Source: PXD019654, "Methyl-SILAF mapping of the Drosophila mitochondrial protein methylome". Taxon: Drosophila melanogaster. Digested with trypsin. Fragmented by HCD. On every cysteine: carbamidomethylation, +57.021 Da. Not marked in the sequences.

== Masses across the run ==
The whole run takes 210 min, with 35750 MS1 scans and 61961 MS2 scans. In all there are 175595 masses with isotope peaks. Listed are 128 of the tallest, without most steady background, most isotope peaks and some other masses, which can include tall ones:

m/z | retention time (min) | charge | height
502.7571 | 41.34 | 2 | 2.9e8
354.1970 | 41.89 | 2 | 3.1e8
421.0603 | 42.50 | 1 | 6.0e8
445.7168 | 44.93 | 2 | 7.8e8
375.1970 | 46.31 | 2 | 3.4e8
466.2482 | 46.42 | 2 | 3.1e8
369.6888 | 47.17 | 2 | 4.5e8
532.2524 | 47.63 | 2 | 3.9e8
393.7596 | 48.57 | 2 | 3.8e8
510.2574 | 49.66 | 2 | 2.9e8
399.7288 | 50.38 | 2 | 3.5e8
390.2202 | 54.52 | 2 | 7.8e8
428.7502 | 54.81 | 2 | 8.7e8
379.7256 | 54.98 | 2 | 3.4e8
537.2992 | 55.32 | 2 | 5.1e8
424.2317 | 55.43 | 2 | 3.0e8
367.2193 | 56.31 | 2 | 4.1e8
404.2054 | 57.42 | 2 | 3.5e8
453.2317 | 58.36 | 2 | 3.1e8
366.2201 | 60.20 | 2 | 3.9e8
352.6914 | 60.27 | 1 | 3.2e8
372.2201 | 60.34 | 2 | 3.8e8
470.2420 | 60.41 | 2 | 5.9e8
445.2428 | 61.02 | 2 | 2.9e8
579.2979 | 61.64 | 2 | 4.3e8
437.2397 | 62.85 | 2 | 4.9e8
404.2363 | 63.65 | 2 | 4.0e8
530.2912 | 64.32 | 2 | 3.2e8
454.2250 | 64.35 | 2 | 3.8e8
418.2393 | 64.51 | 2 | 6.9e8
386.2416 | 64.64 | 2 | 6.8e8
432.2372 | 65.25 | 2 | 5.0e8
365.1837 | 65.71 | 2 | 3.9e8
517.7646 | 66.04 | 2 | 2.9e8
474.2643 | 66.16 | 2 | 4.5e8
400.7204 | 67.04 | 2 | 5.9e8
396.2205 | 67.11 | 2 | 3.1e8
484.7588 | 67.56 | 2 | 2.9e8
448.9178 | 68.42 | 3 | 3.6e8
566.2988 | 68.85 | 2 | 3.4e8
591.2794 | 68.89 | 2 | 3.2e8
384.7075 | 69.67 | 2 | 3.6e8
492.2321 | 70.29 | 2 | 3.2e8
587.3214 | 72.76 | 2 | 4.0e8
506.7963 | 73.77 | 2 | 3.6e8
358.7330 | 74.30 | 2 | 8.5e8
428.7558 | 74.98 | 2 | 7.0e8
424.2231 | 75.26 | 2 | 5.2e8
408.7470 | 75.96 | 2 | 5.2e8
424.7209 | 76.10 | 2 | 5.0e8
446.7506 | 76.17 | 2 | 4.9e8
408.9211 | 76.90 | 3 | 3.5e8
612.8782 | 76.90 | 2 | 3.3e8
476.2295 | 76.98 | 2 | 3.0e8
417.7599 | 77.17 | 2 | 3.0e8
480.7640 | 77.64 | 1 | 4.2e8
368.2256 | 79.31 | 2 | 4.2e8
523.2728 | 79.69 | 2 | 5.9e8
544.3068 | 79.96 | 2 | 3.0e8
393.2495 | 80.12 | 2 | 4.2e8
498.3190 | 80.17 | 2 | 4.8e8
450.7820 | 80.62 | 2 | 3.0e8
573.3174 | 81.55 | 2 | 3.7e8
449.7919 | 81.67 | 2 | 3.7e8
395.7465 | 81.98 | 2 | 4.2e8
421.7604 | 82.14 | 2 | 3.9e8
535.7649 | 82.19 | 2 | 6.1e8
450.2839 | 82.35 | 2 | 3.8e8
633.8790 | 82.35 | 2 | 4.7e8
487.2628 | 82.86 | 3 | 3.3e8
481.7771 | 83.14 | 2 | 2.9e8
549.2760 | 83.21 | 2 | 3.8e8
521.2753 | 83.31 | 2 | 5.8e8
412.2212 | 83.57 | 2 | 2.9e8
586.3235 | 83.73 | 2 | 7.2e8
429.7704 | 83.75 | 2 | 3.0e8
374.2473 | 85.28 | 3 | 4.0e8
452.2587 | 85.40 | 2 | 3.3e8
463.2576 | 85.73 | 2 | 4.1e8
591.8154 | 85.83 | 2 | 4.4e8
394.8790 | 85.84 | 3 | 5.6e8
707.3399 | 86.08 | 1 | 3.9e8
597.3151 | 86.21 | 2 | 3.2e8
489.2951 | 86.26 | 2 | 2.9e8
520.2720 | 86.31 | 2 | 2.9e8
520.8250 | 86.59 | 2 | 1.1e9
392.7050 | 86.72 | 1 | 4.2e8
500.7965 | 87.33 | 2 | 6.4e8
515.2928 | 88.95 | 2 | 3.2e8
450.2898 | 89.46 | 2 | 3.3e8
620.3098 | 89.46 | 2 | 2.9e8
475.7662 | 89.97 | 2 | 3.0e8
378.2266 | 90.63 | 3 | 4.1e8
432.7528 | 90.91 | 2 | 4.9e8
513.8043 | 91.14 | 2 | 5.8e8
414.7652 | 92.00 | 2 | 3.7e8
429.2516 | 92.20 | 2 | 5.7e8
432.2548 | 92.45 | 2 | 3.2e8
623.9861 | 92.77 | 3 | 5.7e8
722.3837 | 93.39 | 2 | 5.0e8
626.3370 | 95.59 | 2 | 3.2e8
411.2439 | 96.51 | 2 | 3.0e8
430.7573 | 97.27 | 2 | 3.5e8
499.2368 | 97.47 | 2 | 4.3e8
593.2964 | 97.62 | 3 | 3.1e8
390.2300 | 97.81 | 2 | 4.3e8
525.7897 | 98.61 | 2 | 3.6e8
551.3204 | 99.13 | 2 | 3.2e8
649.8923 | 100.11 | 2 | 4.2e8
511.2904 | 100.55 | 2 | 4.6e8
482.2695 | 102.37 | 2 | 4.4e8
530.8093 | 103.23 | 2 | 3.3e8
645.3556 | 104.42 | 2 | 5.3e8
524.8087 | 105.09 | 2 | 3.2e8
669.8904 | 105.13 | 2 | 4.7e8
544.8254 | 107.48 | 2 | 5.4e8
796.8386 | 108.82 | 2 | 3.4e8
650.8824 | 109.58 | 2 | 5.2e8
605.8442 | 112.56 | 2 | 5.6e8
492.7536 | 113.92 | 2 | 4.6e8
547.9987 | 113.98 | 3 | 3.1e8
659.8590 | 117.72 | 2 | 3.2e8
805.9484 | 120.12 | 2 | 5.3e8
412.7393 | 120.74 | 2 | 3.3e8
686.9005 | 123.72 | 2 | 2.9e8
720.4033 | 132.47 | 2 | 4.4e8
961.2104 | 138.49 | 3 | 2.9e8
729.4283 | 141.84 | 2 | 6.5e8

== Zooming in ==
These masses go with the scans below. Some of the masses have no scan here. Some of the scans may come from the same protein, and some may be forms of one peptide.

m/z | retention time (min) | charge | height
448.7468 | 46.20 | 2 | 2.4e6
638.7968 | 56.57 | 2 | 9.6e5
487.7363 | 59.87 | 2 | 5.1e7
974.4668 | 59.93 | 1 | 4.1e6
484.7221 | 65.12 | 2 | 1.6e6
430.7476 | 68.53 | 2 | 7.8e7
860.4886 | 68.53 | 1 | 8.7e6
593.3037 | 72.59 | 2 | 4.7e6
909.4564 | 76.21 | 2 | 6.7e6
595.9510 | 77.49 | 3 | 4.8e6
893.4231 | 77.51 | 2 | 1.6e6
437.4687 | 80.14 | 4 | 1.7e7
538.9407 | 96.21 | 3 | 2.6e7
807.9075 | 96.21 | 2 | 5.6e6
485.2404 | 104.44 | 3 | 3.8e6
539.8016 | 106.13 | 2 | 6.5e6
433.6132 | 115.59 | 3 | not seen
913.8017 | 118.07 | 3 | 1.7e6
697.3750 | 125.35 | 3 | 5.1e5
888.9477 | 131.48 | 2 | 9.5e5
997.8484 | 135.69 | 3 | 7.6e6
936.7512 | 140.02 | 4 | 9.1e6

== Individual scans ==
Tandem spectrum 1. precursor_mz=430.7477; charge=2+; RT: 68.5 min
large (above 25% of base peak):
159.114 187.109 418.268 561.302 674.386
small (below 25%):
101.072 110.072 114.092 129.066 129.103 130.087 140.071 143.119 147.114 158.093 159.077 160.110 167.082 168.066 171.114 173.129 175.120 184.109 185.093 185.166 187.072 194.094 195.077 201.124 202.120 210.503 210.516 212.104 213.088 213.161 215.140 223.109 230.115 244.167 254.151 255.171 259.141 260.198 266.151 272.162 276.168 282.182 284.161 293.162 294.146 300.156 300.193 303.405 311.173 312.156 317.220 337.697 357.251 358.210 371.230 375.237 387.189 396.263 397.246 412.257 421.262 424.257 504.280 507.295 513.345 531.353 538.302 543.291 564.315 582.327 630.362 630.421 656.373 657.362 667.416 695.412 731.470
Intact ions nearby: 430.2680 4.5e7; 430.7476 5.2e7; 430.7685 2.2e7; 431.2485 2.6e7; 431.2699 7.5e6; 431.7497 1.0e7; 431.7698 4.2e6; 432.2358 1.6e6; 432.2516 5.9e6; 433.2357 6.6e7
Peptide call: SVIGEVTR (prob. 95%)
Fragment ions: 143.119 [IG-CO internal]; 158.093 [y1-NH3]; 159.077 [GE-CO internal]; 159.114 [a2]; 171.114 [IG internal]; 173.129 [VT-CO internal]; 175.120 [y1]; 185.166 [VI-CO internal]; 187.072 [GE internal]; 187.109 [b2]; 201.124 [VT internal]; 213.161 [VI internal]; 259.141 [y2-NH3]; 276.168 [y2]; 282.182 [b3-H2O]; 300.156 [IGE internal]; 300.193 [b3]; 337.697 [y6++]; 358.210 [y3-NH3]; 375.237 [y3]; 387.189 [GEVT internal]; 504.280 [y4]; 543.291 [y5-H2O]; 561.302 [y5]; 656.373 [y6-H2O]; 657.362 [y6-NH3]; 674.386 [y6]
Probably mixed in: QTVITGIK, 2+, precursor 430.27. Ions: 147.114 [y1]; 230.115 [b2]; 260.198 [y2]; 317.220 [y3]; 418.268 [y4]; 531.353 [y5]; 630.421 [y6]; 731.470 [y7]

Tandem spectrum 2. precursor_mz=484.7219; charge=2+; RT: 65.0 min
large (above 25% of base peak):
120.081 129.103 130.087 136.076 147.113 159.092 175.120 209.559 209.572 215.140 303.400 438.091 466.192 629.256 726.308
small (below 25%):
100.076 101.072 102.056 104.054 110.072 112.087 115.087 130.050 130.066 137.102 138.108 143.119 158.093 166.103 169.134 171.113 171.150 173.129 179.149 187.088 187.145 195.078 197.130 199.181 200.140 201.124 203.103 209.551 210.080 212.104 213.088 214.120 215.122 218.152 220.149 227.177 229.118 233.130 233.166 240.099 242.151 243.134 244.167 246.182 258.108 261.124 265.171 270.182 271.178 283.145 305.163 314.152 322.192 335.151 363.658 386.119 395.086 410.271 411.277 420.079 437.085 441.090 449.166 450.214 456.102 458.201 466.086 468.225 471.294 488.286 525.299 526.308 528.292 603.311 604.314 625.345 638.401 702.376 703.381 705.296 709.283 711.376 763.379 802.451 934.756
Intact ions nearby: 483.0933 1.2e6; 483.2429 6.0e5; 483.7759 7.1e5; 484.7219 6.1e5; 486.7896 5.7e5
Peptide call: IEPYMCR (prob. 98%)
Fragment ions: 102.056 [imm(E)]; 104.054 [imm(M)]; 112.087 [imm(R-NH3)]; 136.076 [imm(Y)]; 158.093 [y1-NH3]; 175.120 [y1]; 215.140 [a2]; 243.134 [b2]; 335.151 [y2]; 363.658 [y5++]; 449.166 [y3-NH3]; 466.192 [y3]; 629.256 [y4]; 709.283 [y5-NH3]; 726.308 [y5]

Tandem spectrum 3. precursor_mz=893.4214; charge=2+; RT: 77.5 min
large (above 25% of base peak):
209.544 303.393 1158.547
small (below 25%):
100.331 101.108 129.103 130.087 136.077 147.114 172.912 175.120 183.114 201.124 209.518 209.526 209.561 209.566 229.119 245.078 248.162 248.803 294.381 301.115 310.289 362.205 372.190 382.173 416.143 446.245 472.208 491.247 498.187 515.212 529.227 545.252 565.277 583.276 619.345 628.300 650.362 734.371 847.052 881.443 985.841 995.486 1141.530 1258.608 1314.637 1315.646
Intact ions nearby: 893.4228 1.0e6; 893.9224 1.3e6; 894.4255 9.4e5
Peptide call: IDENGVYNFDKENTK (prob. 99%)
Fragment ions: 101.108 [imm(K)]; 129.103 [y1-H2O]; 130.087 [y1-NH3]; 136.077 [imm(Y)]; 147.114 [y1]; 201.124 [a2]; 229.119 [b2]; 245.078 [DE internal]; 248.162 [y2]; 301.115 [ENG internal]; 362.205 [y3]; 372.190 [KEN internal]; 416.143 [DENG internal]; 472.208 [b4]; 491.247 [y4]; 529.227 [b5]; 619.345 [y5]; 628.300 [b6]; 734.371 [y6]; 881.443 [y7]; 995.486 [y8]; 1141.530 [y9-NH3]; 1158.547 [y9]; 1314.637 [y11]

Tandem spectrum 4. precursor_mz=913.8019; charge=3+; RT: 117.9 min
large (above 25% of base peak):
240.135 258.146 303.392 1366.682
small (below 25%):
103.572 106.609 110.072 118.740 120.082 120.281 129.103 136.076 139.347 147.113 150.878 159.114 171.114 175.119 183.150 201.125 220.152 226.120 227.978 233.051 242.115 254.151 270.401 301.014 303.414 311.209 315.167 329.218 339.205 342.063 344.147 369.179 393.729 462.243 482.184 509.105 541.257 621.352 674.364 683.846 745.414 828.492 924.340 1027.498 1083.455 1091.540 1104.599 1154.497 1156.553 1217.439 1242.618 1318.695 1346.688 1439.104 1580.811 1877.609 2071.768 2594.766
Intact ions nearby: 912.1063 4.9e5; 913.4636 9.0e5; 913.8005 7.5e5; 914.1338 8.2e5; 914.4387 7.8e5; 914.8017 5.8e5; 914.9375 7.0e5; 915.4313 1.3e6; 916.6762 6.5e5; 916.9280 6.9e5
Peptide call: LGSVAESTQDGITLPLEEYNGNKFR with an M+1 precursor (prob. 90%)
Fragment ions: 120.082 [imm(F)]; 136.076 [imm(Y)]; 171.114 [b2]; 175.119 [y1]; 240.135 [b3-H2O]; 258.146 [b3]; 315.167 [GSVA internal]; 339.205 [b4-H2O]; 621.352 [y5]; 683.846 [y11++]; 1027.498 [y8]; 1091.540 [y19++]; 1156.553 [y9]; 1366.682 [y11]; 1580.811 [y13]

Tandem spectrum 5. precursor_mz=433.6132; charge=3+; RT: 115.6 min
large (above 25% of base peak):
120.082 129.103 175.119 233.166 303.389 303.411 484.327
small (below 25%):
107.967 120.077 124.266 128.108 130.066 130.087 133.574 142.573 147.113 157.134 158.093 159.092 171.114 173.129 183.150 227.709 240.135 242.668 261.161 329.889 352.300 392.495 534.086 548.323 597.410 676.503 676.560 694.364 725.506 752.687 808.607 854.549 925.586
Peptide call: IFLAEKIPVLR (prob. 99%)
Fragment ions: 120.082 [imm(F)]; 158.093 [y1-NH3]; 175.119 [y1]; 233.166 [a2]; 242.668 [y4++]; 261.161 [b2]; 484.327 [y4]; 597.410 [y5]; 725.506 [y6]; 854.549 [y7]; 925.586 [y8]

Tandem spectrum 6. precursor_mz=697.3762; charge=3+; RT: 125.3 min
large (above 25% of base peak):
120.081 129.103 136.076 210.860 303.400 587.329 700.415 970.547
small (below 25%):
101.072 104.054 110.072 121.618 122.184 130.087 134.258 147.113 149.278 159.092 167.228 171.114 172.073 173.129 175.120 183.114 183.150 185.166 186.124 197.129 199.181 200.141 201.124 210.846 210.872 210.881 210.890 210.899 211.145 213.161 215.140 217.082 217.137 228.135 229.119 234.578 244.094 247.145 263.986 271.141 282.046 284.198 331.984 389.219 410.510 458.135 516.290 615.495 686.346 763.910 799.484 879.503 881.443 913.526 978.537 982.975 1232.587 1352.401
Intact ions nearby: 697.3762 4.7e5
Peptide call: QDEGFKNVSLGNVLANINR with an M+2 precursor (prob. 85%); else something unlisted (prob. 15%)
Fragment ions: 101.072 [a1]; 120.081 [imm(F)]; 175.120 [y1]; 244.094 [b2]; 271.141 [GNV internal]; 284.198 [VLA internal]; 516.290 [y4]; 587.329 [y5]; 700.415 [y6]; 799.484 [y7]; 913.526 [y8]; 970.547 [y9]

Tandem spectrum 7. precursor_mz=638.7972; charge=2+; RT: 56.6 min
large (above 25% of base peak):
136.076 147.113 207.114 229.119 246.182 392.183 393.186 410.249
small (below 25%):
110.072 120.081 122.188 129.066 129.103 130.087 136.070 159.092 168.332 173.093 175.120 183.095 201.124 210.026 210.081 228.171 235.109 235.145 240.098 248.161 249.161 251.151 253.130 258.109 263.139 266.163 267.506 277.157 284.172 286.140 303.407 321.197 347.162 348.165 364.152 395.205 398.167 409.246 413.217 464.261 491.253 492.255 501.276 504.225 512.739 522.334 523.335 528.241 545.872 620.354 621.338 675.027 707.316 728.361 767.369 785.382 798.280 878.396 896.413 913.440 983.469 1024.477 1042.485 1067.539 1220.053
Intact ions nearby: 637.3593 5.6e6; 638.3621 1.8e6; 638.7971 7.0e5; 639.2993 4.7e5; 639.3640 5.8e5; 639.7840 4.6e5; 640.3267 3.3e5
Peptide call: SFEQGSLDEHK (prob. 99%)
Fragment ions: 110.072 [imm(H)]; 120.081 [imm(F)]; 129.103 [y1-H2O]; 130.087 [y1-NH3]; 147.113 [y1]; 207.114 [a2]; 235.109 [b2]; 266.163 [y2-H2O]; 284.172 [y2]; 364.152 [b3]; 395.205 [y3-H2O]; 413.217 [y3]; 512.739 [y9-H2O++]; 528.241 [y4]; 728.361 [y6]; 767.369 [y7-H2O]; 785.382 [y7]; 896.413 [y8-NH3]; 913.440 [y8]; 1024.477 [y9-H2O]; 1042.485 [y9]

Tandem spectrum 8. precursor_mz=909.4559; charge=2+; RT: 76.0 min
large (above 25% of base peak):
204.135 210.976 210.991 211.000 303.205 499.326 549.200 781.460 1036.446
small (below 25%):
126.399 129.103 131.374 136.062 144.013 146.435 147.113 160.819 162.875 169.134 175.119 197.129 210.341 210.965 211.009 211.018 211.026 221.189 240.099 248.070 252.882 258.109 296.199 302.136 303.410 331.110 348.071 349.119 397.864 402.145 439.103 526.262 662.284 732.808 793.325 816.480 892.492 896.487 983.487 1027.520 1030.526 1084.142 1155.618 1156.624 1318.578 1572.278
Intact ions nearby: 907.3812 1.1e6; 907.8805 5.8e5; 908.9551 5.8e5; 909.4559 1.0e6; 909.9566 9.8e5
Peptide call: SCTAEIMKDPGQPVVGK with an M+1 precursor (prob. 99%)
Fragment ions: 129.103 [y1-H2O]; 147.113 [y1]; 204.135 [y2]; 248.070 [b2]; 296.199 [PVV internal]; 302.136 [TAE internal]; 303.205 [y3]; 331.110 [b3-H2O]; 349.119 [b3]; 402.145 [b4-H2O]; 499.326 [y5]; 549.200 [b5]; 662.284 [b6]; 781.460 [y8]; 793.325 [b7]; 896.487 [y9]; 1036.446 [b9]; 1155.618 [y11]; 1156.624 [y11 isotope]; 1318.578 [b12]

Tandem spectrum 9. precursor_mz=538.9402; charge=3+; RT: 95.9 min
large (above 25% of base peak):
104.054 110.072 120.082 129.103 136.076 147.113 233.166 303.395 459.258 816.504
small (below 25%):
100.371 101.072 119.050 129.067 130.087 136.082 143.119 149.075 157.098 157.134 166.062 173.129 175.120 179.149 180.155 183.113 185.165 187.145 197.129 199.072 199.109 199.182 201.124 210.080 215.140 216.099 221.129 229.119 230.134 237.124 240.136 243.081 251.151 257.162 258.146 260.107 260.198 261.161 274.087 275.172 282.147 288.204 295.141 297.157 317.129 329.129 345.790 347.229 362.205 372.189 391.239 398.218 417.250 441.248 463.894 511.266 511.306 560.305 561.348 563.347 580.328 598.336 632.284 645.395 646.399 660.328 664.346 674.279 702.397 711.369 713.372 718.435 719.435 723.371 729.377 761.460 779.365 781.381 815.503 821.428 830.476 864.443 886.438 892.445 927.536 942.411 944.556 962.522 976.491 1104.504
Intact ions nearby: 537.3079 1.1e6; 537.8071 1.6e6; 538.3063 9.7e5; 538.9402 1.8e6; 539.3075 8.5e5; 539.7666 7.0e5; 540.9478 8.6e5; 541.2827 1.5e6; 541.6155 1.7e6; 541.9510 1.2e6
Peptide call: LFLHSMYYTPSQK (prob. 99%)
Fragment ions: 101.072 [imm(Q)]; 104.054 [imm(M)]; 110.072 [imm(H)]; 120.082 [imm(F)]; 129.103 [y1-H2O]; 130.087 [y1-NH3]; 136.076 [imm(Y)]; 147.113 [y1]; 199.109 [TP internal]; 216.099 [SQ internal]; 221.129 [y4-H2O++]; 230.134 [y4++]; 233.166 [a2]; 251.151 [LH internal]; 257.162 [y2-H2O]; 258.146 [y2-NH3]; 261.161 [b2]; 275.172 [y2]; 362.205 [y3]; 398.218 [FLH internal]; 441.248 [y4-H2O]; 459.258 [y4]; 511.306 [b4]; 560.305 [y5]; 580.328 [b5-H2O]; 598.336 [b5]; 711.369 [b6-H2O]; 723.371 [y6]; 729.377 [b6]; 864.443 [a7]; 886.438 [y7]; 892.445 [b7]; 1104.504 [y9]
Probably mixed in: MQGLGLQSLK, 2+, precursor 537.81. Ions: 260.107 [b2]; 260.198 [y2]; 317.129 [b3]; 347.229 [y3]; 645.395 [y6]; 815.503 [y8]

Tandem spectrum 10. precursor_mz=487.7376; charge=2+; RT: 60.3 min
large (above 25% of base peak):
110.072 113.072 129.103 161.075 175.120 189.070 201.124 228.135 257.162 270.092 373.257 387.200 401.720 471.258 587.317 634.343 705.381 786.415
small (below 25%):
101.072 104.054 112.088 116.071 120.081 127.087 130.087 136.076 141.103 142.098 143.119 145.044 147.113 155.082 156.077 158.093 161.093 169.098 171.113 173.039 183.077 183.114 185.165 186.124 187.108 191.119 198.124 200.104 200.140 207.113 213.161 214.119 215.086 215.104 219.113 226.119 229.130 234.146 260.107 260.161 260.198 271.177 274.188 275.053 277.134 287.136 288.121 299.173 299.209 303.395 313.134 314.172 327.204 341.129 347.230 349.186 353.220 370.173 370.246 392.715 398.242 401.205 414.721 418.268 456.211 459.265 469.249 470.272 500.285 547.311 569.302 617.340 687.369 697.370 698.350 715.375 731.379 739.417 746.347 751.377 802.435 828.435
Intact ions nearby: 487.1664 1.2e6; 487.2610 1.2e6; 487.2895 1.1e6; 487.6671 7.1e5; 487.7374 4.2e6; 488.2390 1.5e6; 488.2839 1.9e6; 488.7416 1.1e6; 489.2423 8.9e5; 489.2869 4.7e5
Peptide call: GMAQSIPDR (prob. 90%)
Fragment ions: 101.072 [imm(Q)]; 104.054 [imm(M)]; 112.088 [imm(R-NH3)]; 158.093 [y1-NH3]; 161.075 [a2]; 175.120 [y1]; 189.070 [b2]; 260.107 [b3]; 287.136 [AQS internal]; 349.186 [y6-H2O++]; 370.173 [y3-NH3]; 387.200 [y3]; 500.285 [y4]; 569.302 [y5-H2O]; 587.317 [y5]; 697.370 [y6-H2O]; 698.350 [y6-NH3]; 715.375 [y6]; 786.415 [y7]

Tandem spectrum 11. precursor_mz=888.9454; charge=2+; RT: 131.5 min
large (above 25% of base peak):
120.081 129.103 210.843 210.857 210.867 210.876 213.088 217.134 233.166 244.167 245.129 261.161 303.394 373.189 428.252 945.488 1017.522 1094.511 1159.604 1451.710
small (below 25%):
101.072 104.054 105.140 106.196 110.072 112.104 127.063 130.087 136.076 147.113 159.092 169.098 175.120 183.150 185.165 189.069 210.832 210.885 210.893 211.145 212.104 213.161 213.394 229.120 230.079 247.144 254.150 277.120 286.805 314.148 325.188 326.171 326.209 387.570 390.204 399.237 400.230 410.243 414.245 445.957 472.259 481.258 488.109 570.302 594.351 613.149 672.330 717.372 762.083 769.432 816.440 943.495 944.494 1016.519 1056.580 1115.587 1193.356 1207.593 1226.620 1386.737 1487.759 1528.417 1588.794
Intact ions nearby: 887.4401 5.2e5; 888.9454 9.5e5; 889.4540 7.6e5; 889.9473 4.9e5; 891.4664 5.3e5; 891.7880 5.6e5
Peptide call: DPIPFLTEEDQTLMK (prob. 60%); else something unlisted (prob. 40%)
Fragment ions: 101.072 [imm(Q)]; 104.054 [imm(M)]; 120.081 [imm(F)]; 129.103 [y1-H2O]; 130.087 [y1-NH3]; 147.113 [y1]; 213.088 [b2]; 326.171 [b3]; 570.302 [b5]; 717.372 [y6-H2O]; 1094.511 [y9]; 1207.593 [y10]; 1451.710 [y12]

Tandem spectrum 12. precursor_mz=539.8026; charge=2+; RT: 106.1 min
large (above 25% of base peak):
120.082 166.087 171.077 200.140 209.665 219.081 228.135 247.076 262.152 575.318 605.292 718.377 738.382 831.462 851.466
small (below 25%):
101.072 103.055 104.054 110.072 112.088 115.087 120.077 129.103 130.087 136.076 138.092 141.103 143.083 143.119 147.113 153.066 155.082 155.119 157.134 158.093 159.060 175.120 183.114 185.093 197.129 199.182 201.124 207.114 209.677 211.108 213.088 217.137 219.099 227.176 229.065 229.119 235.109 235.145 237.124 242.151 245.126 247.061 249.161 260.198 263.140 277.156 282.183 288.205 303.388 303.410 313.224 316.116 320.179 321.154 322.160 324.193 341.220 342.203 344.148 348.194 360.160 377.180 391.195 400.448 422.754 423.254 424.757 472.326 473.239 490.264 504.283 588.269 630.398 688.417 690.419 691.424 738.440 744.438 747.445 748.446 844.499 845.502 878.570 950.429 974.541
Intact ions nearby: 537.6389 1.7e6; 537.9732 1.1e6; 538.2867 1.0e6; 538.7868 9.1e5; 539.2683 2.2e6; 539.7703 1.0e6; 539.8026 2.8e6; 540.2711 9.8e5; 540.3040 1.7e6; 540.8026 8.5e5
Peptide call: NLIYALESR (prob. 99%)
Fragment ions: 112.088 [imm(R-NH3)]; 136.076 [imm(Y)]; 158.093 [y1-NH3]; 175.120 [y1]; 199.182 [LI-CO internal]; 200.140 [a2]; 207.114 [YA-CO internal]; 211.108 [b2-NH3]; 227.176 [LI internal]; 228.135 [b2]; 235.109 [YA internal]; 245.126 [y2-NH3]; 249.161 [IY-CO internal]; 262.152 [y2]; 277.156 [IY internal]; 313.224 [a3]; 324.193 [b3-NH3]; 341.220 [b3]; 348.194 [IYA internal]; 391.195 [y3]; 504.283 [b4]; 575.318 [b5]; 738.382 [y6]; 851.466 [y7]
Probably mixed in: DMLIDLDSR, 2+, precursor 539.27. Ions: 247.076 [b2]; 360.160 [b3]; 377.180 [y3]; 490.264 [y4]; 588.269 [b5]; 605.292 [y5]; 718.377 [y6]; 831.462 [y7]

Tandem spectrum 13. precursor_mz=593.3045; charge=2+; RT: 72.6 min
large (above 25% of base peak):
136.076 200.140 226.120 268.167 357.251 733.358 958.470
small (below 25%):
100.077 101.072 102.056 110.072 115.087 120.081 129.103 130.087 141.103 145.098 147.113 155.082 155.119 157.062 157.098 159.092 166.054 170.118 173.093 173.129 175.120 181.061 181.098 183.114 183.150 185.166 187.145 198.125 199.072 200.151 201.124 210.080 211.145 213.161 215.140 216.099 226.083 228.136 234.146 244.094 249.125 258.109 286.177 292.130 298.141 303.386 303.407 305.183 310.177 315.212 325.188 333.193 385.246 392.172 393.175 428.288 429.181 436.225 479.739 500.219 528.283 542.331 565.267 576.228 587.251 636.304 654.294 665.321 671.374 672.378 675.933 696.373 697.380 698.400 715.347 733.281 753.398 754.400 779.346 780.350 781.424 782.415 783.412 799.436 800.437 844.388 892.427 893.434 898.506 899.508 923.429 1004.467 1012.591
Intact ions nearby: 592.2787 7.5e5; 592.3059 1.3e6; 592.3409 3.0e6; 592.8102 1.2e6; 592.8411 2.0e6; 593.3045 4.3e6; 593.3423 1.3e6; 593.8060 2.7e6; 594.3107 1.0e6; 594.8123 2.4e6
Peptide call: NLPQPAEMASK (prob. 99%)
Fragment ions: 101.072 [imm(Q)]; 102.056 [imm(E)]; 129.103 [y1-H2O]; 130.087 [y1-NH3]; 147.113 [y1]; 200.140 [a2]; 228.136 [b2]; 234.146 [y2]; 298.141 [PAE internal]; 305.183 [y3]; 325.188 [b3]; 429.181 [PAEM internal]; 436.225 [y4]; 479.739 [y9++]; 500.219 [PAEMA internal]; 565.267 [y5]; 587.251 [PAEMAS internal]; 636.304 [y6]; 654.294 [PQPAEM internal]; 715.347 [y7-H2O]; 733.358 [y7]; 844.388 [y8-NH3]; 958.470 [y9]

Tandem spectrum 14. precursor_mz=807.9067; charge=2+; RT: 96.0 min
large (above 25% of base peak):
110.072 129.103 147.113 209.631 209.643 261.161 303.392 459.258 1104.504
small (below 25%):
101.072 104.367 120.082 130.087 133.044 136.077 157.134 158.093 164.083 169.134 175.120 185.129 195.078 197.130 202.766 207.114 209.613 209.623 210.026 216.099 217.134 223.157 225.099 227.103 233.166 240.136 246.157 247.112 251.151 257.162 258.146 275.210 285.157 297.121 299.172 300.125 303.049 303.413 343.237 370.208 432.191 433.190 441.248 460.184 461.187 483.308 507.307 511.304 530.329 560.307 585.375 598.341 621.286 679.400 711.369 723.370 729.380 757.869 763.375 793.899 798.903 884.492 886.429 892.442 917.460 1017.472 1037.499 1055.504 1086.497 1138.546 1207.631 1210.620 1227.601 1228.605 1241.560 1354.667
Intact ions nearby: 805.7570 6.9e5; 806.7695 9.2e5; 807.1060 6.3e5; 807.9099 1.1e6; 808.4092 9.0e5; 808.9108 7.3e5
Same neutral mass as scan 9, in a different charge state and at about the same time. Recurring here: scan 9's b6, b7, y1, y4, y5, y6, y7 and y9.
Peptide call: LFLHSMYYTPSQK (prob. 99%)
Fragment ions: 101.072 [imm(Q)]; 110.072 [imm(H)]; 120.082 [imm(F)]; 129.103 [y1-H2O]; 130.087 [y1-NH3]; 136.077 [imm(Y)]; 147.113 [y1]; 233.166 [a2]; 257.162 [y2-H2O]; 258.146 [y2-NH3]; 261.161 [b2]; 441.248 [y4-H2O]; 459.258 [y4]; 483.308 [a4]; 511.304 [b4]; 560.307 [y5]; 598.341 [b5]; 621.286 [y10++]; 711.369 [b6-H2O]; 723.370 [y6]; 729.380 [b6]; 798.903 [p-H2O++]; 886.429 [y7]; 892.442 [b7]; 1017.472 [y8]; 1037.499 [b8-H2O]; 1055.504 [b8]; 1086.497 [y9-H2O]; 1104.504 [y9]; 1138.546 [b9-H2O]; 1241.560 [y10]; 1354.667 [y11]

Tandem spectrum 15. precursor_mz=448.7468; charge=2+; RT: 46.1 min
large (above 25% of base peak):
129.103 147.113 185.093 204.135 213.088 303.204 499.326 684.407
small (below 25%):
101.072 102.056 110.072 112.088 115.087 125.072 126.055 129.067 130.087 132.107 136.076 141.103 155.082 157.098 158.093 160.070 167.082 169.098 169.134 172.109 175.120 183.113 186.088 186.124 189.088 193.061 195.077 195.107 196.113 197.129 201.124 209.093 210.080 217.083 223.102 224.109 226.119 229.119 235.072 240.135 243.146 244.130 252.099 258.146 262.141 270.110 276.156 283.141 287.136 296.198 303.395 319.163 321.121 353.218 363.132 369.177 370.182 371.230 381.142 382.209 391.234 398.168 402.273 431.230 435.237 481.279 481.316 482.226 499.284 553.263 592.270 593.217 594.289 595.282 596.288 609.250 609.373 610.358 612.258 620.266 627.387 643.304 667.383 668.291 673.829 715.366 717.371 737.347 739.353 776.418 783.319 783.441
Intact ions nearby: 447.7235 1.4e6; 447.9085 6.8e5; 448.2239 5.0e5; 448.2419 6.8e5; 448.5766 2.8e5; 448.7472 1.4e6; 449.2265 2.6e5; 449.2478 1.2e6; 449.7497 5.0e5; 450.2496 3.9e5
Peptide call: DPGQPVVGK (prob. 99%)
Fragment ions: 101.072 [imm(Q)]; 129.103 [y1-H2O]; 130.087 [y1-NH3]; 147.113 [y1]; 155.082 [PG internal]; 157.098 [VG internal]; 158.093 [GQ-CO internal]; 169.134 [PV-CO internal]; 185.093 [a2]; 186.088 [GQ internal]; 186.124 [y2-H2O]; 195.077 [b2-H2O]; 197.129 [PV internal]; 204.135 [y2]; 213.088 [b2]; 226.119 [QP internal]; 252.099 [b3-H2O]; 270.110 [b3]; 283.141 [PGQ internal]; 296.198 [PVV internal]; 303.204 [y3]; 353.218 [PVVG internal]; 381.142 [b4-NH3]; 382.209 [GQPV internal]; 391.234 [y8++]; 398.168 [b4]; 402.273 [y4]; 499.326 [y5]; 594.289 [b6]; 610.358 [y6-NH3]; 627.387 [y6]; 667.383 [y7-NH3]; 684.407 [y7]
Probably mixed in: IDDAYGDK, 2+, precursor 448.71. Ions: 229.119 [b2]; 262.141 [y2]; 319.163 [y3]; 482.226 [y4]; 553.263 [y5]; 668.291 [y6]; 783.319 [y7]

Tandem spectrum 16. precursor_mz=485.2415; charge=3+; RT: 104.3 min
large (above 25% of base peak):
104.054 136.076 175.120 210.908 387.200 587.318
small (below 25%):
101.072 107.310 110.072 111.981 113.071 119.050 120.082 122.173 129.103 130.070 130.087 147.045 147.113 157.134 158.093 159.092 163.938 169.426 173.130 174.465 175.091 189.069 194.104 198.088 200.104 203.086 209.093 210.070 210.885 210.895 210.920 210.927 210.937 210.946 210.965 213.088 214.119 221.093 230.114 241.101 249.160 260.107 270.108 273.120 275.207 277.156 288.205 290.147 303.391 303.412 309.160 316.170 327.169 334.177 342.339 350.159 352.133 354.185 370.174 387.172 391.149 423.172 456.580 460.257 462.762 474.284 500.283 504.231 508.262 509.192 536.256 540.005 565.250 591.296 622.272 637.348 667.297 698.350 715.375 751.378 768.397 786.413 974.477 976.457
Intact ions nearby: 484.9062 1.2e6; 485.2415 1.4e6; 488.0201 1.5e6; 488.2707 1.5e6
Peptide call: MALYGMAQSIPDR with an M+1 precursor (prob. 99%)
Fragment ions: 101.072 [imm(Q)]; 104.054 [imm(M)]; 136.076 [imm(Y)]; 158.093 [y1-NH3]; 175.091 [a2]; 175.120 [y1]; 189.069 [GM internal]; 194.104 [y3++]; 200.104 [AQ internal]; 203.086 [b2]; 213.088 [PD internal]; 221.093 [YG internal]; 249.160 [LY-CO internal]; 260.107 [GMA internal]; 273.120 [y2-NH3]; 277.156 [LY internal]; 290.147 [y2]; 316.170 [b3]; 334.177 [LYG internal]; 352.133 [YGM internal]; 370.174 [y3-NH3]; 387.200 [y3]; 423.172 [YGMA internal]; 500.283 [y4]; 508.262 [a5]; 536.256 [b5]; 587.318 [y5]; 667.297 [b6]; 698.350 [y6-NH3]; 715.375 [y6]; 768.397 [y7-H2O]; 786.413 [y7]; 974.477 [y9]

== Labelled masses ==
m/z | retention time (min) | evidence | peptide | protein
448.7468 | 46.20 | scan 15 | DPGQPVVGK | Sply
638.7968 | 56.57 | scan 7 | SFEQGSLDEHK | DppIII
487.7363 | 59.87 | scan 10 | GMAQSIPDR | Sply
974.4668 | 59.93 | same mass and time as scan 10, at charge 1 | GMAQSIPDR | Sply
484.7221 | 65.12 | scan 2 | IEPYMCR | DppIII
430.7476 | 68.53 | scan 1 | SVIGEVTR | Sply
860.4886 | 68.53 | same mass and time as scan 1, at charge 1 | SVIGEVTR | Sply
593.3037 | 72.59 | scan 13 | NLPQPAEMASK | DppIII
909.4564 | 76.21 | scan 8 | SCTAEIMKDPGQPVVGK with an M+1 precursor | Sply
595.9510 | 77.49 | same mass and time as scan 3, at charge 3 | IDENGVYNFDKENTK | DppIII
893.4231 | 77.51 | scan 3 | IDENGVYNFDKENTK | DppIII
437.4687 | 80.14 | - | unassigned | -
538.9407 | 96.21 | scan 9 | LFLHSMYYTPSQK | Sply
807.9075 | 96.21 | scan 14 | LFLHSMYYTPSQK | Sply
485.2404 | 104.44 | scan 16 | MALYGMAQSIPDR with an M+1 precursor | Sply
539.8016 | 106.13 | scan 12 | NLIYALESR | DppIII
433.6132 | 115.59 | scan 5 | IFLAEKIPVLR | DppIII
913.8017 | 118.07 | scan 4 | LGSVAESTQDGITLPLEEYNGNKFR with an M+1 precursor | DppIII
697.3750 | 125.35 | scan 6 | QDEGFKNVSLGNVLANINR with an M+2 precursor | DppIII
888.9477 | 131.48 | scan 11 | DPIPFLTEEDQTLMK (uncertain) | DppIII, if the peptide is right
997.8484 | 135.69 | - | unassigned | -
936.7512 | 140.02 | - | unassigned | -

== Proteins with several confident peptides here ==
- Scans 1, 8, 9, 10, 14, 15 and 16: 6 peptides of Sphingosine-1-phosphate lyase (Sply, Q9V7Y2). These scans cover residues 495-545 of its 545 residues.
- Scans 2, 3, 4, 5, 6, 7, 12 and 13: 8 peptides of Dipeptidyl peptidase 3 (DppIII, Q9VHR8). These scans cover residues 57-67, 131-141, 213-221, 257-263, 279-303, 342-352, 458-476 and 519-533 of its 786 residues. Scan 11 may belong here too.